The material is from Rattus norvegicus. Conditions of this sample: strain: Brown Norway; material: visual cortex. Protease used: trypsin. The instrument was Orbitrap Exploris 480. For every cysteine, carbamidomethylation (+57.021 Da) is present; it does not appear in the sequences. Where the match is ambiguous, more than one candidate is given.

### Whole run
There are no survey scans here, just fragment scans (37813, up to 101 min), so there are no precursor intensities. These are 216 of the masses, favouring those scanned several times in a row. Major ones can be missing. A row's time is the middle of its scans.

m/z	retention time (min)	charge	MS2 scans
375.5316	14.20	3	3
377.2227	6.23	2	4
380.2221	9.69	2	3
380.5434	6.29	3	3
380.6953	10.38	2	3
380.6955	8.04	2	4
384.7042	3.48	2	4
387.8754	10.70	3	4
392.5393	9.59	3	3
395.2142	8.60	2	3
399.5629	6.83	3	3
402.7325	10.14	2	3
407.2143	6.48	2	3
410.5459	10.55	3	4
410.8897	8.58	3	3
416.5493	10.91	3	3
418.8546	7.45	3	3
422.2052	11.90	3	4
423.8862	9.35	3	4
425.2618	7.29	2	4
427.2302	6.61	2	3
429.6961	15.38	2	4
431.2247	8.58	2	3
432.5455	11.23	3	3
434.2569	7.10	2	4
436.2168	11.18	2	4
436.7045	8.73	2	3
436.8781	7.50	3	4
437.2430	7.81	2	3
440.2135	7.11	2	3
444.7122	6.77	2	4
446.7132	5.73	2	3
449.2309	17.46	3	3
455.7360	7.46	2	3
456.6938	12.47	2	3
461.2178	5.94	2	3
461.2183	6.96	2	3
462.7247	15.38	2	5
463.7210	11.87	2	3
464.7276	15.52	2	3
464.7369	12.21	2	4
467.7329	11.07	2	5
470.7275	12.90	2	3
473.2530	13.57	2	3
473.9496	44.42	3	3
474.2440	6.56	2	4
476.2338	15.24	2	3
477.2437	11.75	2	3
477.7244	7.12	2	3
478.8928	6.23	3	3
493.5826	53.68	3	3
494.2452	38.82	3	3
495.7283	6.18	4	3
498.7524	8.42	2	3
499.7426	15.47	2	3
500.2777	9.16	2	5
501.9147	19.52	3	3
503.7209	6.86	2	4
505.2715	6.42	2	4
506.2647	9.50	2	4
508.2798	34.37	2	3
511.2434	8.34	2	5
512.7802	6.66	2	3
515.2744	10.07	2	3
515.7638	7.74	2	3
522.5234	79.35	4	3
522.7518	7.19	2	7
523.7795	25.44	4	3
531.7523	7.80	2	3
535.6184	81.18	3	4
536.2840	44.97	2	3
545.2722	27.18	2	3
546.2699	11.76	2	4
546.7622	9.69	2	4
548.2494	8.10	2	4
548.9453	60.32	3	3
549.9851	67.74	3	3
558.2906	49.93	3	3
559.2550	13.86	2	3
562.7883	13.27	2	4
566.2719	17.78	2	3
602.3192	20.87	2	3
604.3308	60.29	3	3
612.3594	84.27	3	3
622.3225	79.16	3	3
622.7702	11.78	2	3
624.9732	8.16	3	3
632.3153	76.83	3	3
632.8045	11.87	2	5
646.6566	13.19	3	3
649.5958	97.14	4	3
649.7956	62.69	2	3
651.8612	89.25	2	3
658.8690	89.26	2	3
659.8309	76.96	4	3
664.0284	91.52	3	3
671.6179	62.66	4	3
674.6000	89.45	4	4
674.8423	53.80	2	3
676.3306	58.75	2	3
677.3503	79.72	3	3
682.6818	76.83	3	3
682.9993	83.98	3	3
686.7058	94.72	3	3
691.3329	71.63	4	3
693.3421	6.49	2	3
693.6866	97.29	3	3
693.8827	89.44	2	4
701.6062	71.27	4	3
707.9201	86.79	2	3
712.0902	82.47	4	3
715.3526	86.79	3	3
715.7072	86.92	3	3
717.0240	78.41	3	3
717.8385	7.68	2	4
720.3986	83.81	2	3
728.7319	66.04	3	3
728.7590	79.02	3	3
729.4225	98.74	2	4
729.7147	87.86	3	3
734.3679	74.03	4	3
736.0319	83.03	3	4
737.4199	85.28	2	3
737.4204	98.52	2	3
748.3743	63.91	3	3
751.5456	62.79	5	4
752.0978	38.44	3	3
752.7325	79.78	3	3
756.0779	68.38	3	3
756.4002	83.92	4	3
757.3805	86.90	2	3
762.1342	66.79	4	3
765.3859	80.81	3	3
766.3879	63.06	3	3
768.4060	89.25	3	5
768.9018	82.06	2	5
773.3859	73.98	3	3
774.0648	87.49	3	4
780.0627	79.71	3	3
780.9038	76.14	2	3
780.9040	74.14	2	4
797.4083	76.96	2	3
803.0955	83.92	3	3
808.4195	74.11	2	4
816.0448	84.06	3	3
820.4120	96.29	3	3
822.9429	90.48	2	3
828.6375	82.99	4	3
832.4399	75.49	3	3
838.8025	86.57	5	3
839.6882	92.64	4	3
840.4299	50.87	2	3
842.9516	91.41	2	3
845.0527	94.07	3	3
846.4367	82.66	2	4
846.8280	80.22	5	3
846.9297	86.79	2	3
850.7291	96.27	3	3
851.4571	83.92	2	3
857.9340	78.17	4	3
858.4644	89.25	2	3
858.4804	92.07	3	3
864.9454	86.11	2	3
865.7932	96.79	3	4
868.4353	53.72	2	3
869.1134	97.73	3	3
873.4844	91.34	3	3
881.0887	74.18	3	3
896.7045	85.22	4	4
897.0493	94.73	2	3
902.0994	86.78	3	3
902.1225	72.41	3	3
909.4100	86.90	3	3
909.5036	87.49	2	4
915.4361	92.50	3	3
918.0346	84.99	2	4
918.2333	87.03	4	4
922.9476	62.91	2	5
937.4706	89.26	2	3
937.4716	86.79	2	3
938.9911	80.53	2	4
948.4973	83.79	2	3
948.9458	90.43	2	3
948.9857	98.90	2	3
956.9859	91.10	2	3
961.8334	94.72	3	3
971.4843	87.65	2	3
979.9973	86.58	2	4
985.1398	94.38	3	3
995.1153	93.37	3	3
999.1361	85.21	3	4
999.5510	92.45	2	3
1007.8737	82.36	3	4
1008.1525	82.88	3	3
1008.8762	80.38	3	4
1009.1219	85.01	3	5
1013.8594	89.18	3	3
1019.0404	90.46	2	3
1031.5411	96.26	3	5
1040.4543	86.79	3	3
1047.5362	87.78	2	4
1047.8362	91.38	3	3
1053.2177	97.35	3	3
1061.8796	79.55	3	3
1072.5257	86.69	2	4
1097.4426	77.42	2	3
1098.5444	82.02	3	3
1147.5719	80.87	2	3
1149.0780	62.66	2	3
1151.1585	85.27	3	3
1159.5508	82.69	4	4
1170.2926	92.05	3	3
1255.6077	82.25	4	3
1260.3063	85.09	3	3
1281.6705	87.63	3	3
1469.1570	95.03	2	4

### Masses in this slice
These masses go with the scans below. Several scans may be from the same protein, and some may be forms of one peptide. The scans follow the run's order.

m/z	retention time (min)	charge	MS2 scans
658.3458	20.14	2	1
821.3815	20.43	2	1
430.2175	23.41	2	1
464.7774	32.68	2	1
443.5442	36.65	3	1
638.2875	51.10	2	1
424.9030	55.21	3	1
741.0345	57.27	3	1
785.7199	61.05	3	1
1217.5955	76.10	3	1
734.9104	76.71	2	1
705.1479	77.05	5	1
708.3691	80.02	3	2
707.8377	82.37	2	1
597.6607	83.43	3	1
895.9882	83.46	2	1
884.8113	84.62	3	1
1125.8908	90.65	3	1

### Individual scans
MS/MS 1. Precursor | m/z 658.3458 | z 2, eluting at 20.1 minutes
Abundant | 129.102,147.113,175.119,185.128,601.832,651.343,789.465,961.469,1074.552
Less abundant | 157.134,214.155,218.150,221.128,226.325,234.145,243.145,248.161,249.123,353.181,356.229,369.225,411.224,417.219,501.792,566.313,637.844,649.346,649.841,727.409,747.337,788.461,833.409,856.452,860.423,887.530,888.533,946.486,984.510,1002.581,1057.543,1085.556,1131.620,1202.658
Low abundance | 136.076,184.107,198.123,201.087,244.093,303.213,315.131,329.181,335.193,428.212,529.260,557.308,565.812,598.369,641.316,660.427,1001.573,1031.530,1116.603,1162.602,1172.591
Putative peptide: QIQAEKEAAEAK
Confidence in the match: 90%
Peaks accounted for: 147.113 y1 | 218.150 y2 | 946.486 y9 | 1074.552 y10 | 129.102 y1-H2O | 329.181 y3-H2O | 529.260 y10-NH3++ | 353.181 b3-NH3 | 214.155 a2 | 649.346 precursor-H2O++ | 649.841 precursor-NH3++
Another precursor seems to contribute: IAENVEEVKRK/2 at m/z 657.87, with 185.128 b2 | 303.213 y2 | 428.212 b4 | 788.461 y6 | 887.530 y7 | 1001.573 y8

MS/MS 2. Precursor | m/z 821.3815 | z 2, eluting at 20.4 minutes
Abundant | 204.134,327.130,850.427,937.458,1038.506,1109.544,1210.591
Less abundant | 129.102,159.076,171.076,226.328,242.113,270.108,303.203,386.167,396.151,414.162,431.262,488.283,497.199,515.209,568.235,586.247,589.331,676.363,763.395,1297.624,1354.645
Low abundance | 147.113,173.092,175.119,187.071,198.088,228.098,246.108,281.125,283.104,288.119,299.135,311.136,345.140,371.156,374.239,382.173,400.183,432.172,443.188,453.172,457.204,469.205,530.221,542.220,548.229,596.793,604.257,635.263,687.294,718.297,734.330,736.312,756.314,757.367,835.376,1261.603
Putative peptide: EGTGSTATSSSSTGGAVGK
Confidence in the match: 99%
Peaks accounted for: 147.113 y1 | 204.134 y2 | 303.203 y3 | 374.239 y4 | 431.262 y5 | 488.283 y6 | 589.331 y7 | 676.363 y8 | 763.395 y9 | 850.427 y10 | 937.458 y11 | 1038.506 y12 | 1109.544 y13 | 1210.591 y14 | 1297.624 y15 | 1354.645 y16 | 187.071 b2 | 288.119 b3 | 345.140 b4 | 432.172 b5 | 604.257 b7 | 129.102 y1-H2O | 596.793 y14-H2O++ | 270.108 b3-H2O | 327.130 b4-H2O | 414.162 b5-H2O | 515.209 b6-H2O | 586.247 b7-H2O | 687.294 b8-H2O | 159.076 a2 | 173.092 TA internal | 228.098 TGS-H2O internal | 246.108 TGS internal

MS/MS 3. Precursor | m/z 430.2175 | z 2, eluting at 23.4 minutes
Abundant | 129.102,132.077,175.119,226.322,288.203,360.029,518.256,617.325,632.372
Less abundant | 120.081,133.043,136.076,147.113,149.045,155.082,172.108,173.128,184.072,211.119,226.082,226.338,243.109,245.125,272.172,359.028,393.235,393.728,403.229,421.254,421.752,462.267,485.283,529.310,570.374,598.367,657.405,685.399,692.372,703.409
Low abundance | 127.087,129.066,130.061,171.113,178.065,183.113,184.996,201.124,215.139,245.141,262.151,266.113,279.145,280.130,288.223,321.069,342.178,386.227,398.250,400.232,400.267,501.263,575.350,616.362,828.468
Putative peptide: NQVDDIR
Confidence in the match: 99%
Peaks accounted for: 175.119 y1 | 288.203 y2 | 403.229 y3 | 518.256 y4 | 617.325 y5 | 243.109 b2 | 342.178 b3 | 226.082 b2-NH3

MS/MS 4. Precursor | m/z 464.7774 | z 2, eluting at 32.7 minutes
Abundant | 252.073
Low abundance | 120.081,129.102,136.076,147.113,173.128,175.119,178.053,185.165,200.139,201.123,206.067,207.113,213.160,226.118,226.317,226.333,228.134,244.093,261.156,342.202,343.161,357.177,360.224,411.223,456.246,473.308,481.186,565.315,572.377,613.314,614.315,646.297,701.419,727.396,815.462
Putative peptide: LNEVIVNK
Confidence in the match: 99%
Peaks accounted for: 147.113 y1 | 261.156 y2 | 360.224 y3 | 473.308 y4 | 572.377 y5 | 701.419 y6 | 815.462 y7 | 228.134 b2 | 357.177 b3 | 456.246 b4 | 129.102 y1-H2O | 200.139 a2

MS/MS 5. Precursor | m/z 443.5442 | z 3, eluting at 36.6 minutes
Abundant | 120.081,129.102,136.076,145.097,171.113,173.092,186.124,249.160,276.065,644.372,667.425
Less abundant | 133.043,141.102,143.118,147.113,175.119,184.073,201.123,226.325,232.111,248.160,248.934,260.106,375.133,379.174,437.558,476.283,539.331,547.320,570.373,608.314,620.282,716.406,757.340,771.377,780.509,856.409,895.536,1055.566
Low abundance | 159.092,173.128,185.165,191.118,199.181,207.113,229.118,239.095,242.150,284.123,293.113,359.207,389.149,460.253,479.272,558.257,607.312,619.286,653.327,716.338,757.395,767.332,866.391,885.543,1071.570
Putative peptide: NVCVVHCLDGR
Confidence in the match: 90%
Peaks accounted for: 175.119 y1 | 460.253 y4 | 620.282 y5 | 757.340 y6 | 379.174 y6++ | 856.409 y7 | 558.257 y9++ | 186.124 a2 | 133.043 imm. C(cam)
Another precursor seems to contribute: TAVCDIPPRGLK/3 at m/z 442.91, with 147.113 y1 | 173.092 b2 | 570.373 y5 | 667.425 y6 | 780.509 y7 | 895.536 y8 | 1055.566 y9

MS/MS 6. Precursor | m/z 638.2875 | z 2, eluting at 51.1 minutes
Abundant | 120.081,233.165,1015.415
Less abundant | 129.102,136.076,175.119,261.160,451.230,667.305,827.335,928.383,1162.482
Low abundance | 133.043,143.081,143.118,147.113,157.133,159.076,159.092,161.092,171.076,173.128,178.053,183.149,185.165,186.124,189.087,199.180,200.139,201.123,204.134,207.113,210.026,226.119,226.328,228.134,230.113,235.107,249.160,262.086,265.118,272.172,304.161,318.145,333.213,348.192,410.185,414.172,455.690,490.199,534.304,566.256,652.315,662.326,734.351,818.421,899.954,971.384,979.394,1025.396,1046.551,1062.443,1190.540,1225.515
Putative peptide: IFSTCTDFER
Confidence in the match: 99%
Peaks accounted for: 175.119 y1 | 304.161 y2 | 451.230 y3 | 566.256 y4 | 667.305 y5 | 827.335 y6 | 414.172 y6++ | 928.383 y7 | 1015.415 y8 | 1162.482 y9 | 261.160 b2 | 348.192 b3 | 455.690 y7-H2O++ | 233.165 a2 | 161.092 ST-CO internal | 171.076 ST-H2O internal | 189.087 ST internal | 207.113 FS-CO internal | 235.107 FS internal | 262.086 TC internal | 120.081 imm. F | 133.043 imm. C(cam)

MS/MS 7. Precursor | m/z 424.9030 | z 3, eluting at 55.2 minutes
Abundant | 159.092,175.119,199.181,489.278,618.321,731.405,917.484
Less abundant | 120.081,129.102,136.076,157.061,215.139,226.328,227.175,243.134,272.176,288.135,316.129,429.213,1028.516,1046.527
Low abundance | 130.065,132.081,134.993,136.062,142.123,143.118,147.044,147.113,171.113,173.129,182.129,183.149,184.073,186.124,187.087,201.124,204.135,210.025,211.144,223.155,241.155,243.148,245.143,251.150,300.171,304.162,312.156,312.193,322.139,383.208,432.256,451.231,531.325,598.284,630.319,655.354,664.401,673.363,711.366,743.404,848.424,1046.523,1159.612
Putative peptide: ILEWIEGKER
Confidence in the match: 99%
Peaks accounted for: 175.119 y1 | 304.162 y2 | 432.256 y3 | 489.278 y4 | 245.143 y4++ | 618.321 y5 | 731.405 y6 | 917.484 y7 | 1046.527 y8 | 1159.612 y9 | 227.175 b2 | 1028.516 y8-H2O | 199.181 a2 | 186.124 GK internal | 215.139 LE-CO internal | 243.134 LE internal | 272.176 WI-CO internal | 288.135 EW-CO internal | 300.171 WI internal | 316.129 EW internal | 429.213 LEW internal | 159.092 imm. W

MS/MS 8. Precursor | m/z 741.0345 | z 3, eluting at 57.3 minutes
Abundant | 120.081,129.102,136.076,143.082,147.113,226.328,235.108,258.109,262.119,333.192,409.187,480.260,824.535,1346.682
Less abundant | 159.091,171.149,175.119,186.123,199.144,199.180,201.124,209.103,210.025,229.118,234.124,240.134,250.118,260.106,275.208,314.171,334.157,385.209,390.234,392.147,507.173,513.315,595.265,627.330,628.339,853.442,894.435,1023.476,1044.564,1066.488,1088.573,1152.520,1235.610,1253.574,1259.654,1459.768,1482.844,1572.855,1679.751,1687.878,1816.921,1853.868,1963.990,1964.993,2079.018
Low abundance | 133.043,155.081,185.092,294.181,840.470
Putative peptide: AADFEDLLSSQGFNAHKDKK
Confidence in the match: 99%
Peaks accounted for: 147.113 y1 | 275.208 y2 | 390.234 y3 | 840.470 y7 | 1044.564 y9 | 1259.654 y11 | 1346.682 y12 | 1459.768 y13 | 1572.855 y14 | 1687.878 y15 | 1816.921 y16 | 1963.990 y17 | 2079.018 y18 | 143.082 b2 | 258.109 b3 | 129.102 y1-H2O | 392.147 DFE internal | 507.173 DFED internal | 120.081 imm. F | 1964.993 y17 iso1

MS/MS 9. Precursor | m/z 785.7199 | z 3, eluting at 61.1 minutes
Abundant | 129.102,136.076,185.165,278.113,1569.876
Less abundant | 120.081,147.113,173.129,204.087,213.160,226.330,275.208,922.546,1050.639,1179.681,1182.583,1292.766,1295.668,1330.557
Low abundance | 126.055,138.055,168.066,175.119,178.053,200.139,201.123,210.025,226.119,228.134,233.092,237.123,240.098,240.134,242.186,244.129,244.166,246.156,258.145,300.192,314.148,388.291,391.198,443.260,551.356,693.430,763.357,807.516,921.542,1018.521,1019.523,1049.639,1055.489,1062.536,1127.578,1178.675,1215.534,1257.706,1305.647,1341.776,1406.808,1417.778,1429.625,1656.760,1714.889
Putative peptide: LVSLSAQNLVDCSTEEKYGNK
Confidence in the match: 90%
Peaks accounted for: 147.113 y1 | 1215.534 y10 | 1330.557 y11 | 1429.625 y12 | 1656.760 y14 | 213.160 b2 | 300.192 b3 | 129.102 y1-H2O | 244.129 y2-NH3 | 185.165 a2 | 314.148 AQN internal | 136.076 imm. Y

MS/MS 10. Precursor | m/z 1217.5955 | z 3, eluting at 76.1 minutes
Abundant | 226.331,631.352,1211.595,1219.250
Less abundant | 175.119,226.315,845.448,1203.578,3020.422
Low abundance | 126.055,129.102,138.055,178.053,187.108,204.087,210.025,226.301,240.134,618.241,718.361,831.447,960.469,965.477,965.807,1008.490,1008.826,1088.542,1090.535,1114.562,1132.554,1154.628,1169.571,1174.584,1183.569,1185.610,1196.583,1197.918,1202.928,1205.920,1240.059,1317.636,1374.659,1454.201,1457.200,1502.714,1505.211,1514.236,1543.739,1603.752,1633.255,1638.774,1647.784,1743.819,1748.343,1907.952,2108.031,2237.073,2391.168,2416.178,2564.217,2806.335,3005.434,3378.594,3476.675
Putative peptide: DVNPSILFSSQQEHQDTLALGGQAPADLPPDHPR
Confidence in the match: 60%
Alternatives: something else (40%)
Peaks accounted for: 175.119 y1 | 718.361 y6 | 831.447 y7 | 1114.562 y10 | 1185.610 y11 | 1169.571 b22++ | 1317.636 b25++ | 3476.675 b33 | 1374.659 y26-NH3++ | 1132.554 b21-NH3++ | 187.108 a2 | 1211.595 precursor-H2O+++

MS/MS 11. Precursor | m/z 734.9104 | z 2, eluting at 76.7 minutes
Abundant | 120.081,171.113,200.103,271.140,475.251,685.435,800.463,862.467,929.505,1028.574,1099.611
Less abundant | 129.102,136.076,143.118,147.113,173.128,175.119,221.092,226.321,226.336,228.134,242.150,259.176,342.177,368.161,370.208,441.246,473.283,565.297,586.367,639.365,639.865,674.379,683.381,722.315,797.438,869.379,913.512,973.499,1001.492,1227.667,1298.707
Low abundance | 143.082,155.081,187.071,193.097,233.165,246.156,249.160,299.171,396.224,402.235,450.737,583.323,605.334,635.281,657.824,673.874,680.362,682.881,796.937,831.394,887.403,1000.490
Putative peptide: VAAQAVEDVLNIAR
Confidence in the match: 99%
Peaks accounted for: 175.119 y1 | 246.156 y2 | 473.283 y4 | 586.367 y5 | 685.435 y6 | 800.463 y7 | 929.505 y8 | 1028.574 y9 | 1099.611 y10 | 1227.667 y11 | 1298.707 y12 | 171.113 b2 | 242.150 b3 | 370.208 b4 | 441.246 b5 | 605.334 y11-H2O++ | 143.118 a2 | 143.082 AA internal | 200.103 AQ internal | 228.134 LN internal | 271.140 AAQ internal | 299.171 QAV internal | 342.177 AAQA internal
Another precursor seems to contribute: M[+15.9949]RYVASYLLAALGGNSNPSAK/3 at m/z 733.71, with 147.113 y1 | 402.235 y4 | 831.394 y9 | 887.403 b7 | 1000.490 b8

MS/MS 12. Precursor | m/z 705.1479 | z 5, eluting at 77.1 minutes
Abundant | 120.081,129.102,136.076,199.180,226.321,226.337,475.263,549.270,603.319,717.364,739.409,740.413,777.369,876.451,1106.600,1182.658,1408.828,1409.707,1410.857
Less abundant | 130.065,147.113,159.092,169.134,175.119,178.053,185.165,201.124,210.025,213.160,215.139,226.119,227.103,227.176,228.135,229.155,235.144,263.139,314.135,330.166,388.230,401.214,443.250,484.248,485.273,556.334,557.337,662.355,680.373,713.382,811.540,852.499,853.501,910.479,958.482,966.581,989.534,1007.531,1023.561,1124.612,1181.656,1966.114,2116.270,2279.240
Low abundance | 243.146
Putative peptide: NKGPSPVSSEGIKDFFSMKPEWENLNQSNVR
Confidence in the match: 90%
Peaks accounted for: 175.119 y1 | 388.230 y3 | 475.263 y4 | 603.319 y5 | 717.364 y6 | 243.146 b2 | 484.248 b5 | 680.373 b7 | 226.119 b2-NH3 | 662.355 b7-H2O | 120.081 imm. F | 159.092 imm. W
Another precursor seems to contribute: VYSPHVLNLTLVDLPGM[+15.9949]TK/3 at m/z 705.05, with 147.113 y1 | 263.139 b2 | 549.270 y5 | 876.451 y8 | 910.479 b8 | 989.534 y9 | 1023.561 b9 | 1124.612 b10

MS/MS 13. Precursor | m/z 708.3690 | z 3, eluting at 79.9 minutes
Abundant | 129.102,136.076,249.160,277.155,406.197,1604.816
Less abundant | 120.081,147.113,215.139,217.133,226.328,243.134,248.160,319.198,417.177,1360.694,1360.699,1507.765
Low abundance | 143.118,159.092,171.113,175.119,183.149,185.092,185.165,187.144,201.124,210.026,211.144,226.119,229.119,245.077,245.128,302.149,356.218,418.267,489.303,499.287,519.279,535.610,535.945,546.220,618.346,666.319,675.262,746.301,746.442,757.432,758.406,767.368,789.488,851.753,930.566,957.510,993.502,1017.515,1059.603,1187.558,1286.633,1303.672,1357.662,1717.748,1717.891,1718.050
Putative peptide: YIELPFGDEEALKEAVATK
Confidence in the match: 99%
Peaks accounted for: 147.113 y1 | 248.160 y2 | 319.198 y3 | 418.267 y4 | 489.303 y5 | 618.346 y6 | 746.442 y7 | 930.566 y9 | 1059.603 y10 | 1303.672 y12 | 1360.694 y13 | 1507.765 y14 | 1604.816 y15 | 1717.891 y16 | 277.155 b2 | 406.197 b3 | 519.279 b4 | 129.102 y1-H2O | 201.124 y4-NH3++ | 249.160 a2 | 143.118 AV-CO internal | 171.113 AV internal | 183.149 LP-CO internal | 211.144 LP internal | 215.139 IE-CO internal | 217.133 PF-CO internal | 243.134 IE internal | 245.077 DE internal | 245.128 PF internal | 302.149 PFG internal | 356.218 IEL internal | 417.177 PFGD internal | 546.220 PFGDE internal | 675.262 PFGDEE internal | 120.081 imm. F | 136.076 imm. Y

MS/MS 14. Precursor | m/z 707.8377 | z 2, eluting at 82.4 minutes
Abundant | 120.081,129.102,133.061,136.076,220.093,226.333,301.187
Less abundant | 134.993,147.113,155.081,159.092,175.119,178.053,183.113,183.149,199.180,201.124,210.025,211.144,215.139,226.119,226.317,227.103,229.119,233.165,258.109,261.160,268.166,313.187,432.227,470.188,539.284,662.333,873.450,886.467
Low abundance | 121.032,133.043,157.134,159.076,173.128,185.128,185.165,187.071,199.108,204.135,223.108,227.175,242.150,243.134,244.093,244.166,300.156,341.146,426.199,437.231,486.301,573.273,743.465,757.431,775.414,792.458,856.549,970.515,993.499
Putative peptide: LFMAQALQEYSN
Confidence in the match: 90%
Peaks accounted for: 133.061 y1 | 220.093 y2 | 261.160 b2 | 662.333 b6 | 775.414 b7 | 233.165 a2 | 313.187 QAL internal | 120.081 imm. F | 136.076 imm. Y

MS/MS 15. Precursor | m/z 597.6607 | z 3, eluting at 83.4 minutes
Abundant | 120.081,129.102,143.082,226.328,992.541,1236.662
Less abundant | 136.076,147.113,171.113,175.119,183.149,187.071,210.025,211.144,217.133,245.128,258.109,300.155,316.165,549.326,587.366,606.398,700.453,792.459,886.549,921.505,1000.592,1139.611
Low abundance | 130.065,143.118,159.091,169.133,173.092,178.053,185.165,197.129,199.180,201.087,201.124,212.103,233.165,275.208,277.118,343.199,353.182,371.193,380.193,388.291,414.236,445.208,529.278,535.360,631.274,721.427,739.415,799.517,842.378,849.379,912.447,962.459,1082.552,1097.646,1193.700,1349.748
Putative peptide: AAEGLLPFAEADAFLKK
Confidence in the match: 99%
Peaks accounted for: 147.113 y1 | 275.208 y2 | 388.291 y3 | 535.360 y4 | 606.398 y5 | 721.427 y6 | 792.459 y7 | 921.505 y8 | 992.541 y9 | 1139.611 y10 | 1236.662 y11 | 1349.748 y12 | 143.082 b2 | 129.102 y1-H2O | 258.109 AEG internal | 300.155 EGL internal | 316.165 PFA internal | 371.193 AEGL internal | 445.208 PFAE internal | 631.274 PFAEAD internal | 120.081 imm. F

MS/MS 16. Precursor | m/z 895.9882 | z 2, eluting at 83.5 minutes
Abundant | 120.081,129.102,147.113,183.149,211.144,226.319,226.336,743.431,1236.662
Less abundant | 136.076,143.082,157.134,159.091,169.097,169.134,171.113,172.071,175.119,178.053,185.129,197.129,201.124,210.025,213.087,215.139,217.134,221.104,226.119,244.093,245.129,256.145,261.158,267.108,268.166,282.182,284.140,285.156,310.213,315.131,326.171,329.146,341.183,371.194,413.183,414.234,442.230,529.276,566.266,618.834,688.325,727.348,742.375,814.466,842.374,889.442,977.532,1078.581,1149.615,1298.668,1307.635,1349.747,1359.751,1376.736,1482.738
The same neutral mass as scan 15, in a different charge state and at about the same time. The peaks in common include that scan's b2, y1, y11 and y12.
Putative peptide: AAEGLLPFAEADAFLKK
Confidence in the match: 90%
Peaks accounted for: 147.113 y1 | 1236.662 y11 | 618.834 y11++ | 1349.747 y12 | 143.082 b2 | 329.146 b4 | 442.230 b5 | 129.102 y1-H2O | 414.234 a5 | 120.081 imm. F

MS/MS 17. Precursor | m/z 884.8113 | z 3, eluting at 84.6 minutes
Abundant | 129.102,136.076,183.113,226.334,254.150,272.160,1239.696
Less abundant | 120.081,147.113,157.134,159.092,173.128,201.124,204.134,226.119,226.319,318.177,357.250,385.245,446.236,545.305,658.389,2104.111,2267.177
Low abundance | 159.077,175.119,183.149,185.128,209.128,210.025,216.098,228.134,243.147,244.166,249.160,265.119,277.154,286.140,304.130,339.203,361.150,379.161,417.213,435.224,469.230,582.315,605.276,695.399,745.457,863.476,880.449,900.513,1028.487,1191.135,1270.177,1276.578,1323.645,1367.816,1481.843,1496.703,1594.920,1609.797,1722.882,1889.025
Putative peptide: unassigned

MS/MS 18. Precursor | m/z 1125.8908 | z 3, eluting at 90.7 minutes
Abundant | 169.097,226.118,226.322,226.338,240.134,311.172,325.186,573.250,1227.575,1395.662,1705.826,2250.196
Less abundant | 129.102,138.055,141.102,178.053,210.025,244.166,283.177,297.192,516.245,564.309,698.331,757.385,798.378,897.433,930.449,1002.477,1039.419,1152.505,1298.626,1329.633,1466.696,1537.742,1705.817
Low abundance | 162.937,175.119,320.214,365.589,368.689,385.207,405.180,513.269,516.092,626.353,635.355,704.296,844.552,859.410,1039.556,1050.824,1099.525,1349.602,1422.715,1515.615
Putative peptide: not identified

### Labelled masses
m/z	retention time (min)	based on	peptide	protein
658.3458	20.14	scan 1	QIQAEKEAAEAK	Map7d2
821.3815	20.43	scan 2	EGTGSTATSSSSTGGAVGK	Eif3h
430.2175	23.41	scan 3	NQVDDIR	Dnajc6
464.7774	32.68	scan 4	LNEVIVNK	Slc12a5
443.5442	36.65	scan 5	NVCVVHCLDGR	Dnajc6
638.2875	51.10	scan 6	IFSTCTDFER	Dnajc6
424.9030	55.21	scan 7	ILEWIEGKER	Dnajc6
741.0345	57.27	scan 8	AADFEDLLSSQGFNAHKDKK	Dnajc6
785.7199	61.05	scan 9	LVSLSAQNLVDCSTEEKYGNK	Ctss
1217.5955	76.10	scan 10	DVNPSILFSSQQEHQDTLALGGQAPADLPPDHPR (uncertain)	Dnajc6, if the peptide is right
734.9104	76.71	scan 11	VAAQAVEDVLNIAR	Nadk2
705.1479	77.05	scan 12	NKGPSPVSSEGIKDFFSMKPEWENLNQSNVR	Slc12a5
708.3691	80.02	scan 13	YIELPFGDEEALKEAVATK	Ctss
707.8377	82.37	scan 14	LFMAQALQEYSN	Eif3h
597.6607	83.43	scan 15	AAEGLLPFAEADAFLKK	Map7d1
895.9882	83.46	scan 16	AAEGLLPFAEADAFLKK	Map7d1
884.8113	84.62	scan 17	unlabelled	-
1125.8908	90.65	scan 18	unlabelled	-

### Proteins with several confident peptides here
- Scans 2 and 14: 2 peptides of Eukaryotic translation initiation factor 3 subunit H (Eif3h, Q6P9U8). These scans cover residues 6-24 and 341-352 of its 352 residues.
- Scans 3, 5, 6, 7 and 8: 5 peptides of Auxilin (Dnajc6, A0A8I6AMT9). These scans cover residues 144-150, 213-223, 319-328, 834-853 and 877-886 of its 968 residues. Scan 10 may belong here too.
- Scans 4 and 12: 2 peptides of Solute carrier family 12 member 5 (Slc12a5, Q63633). These scans cover residues 1041-1071 and 1079-1086 of its 1139 residues.
- Scans 9 and 13: 2 peptides of Cathepsin S (Ctss, Q02765). These scans cover residues 157-177 and 225-243 of its 330 residues.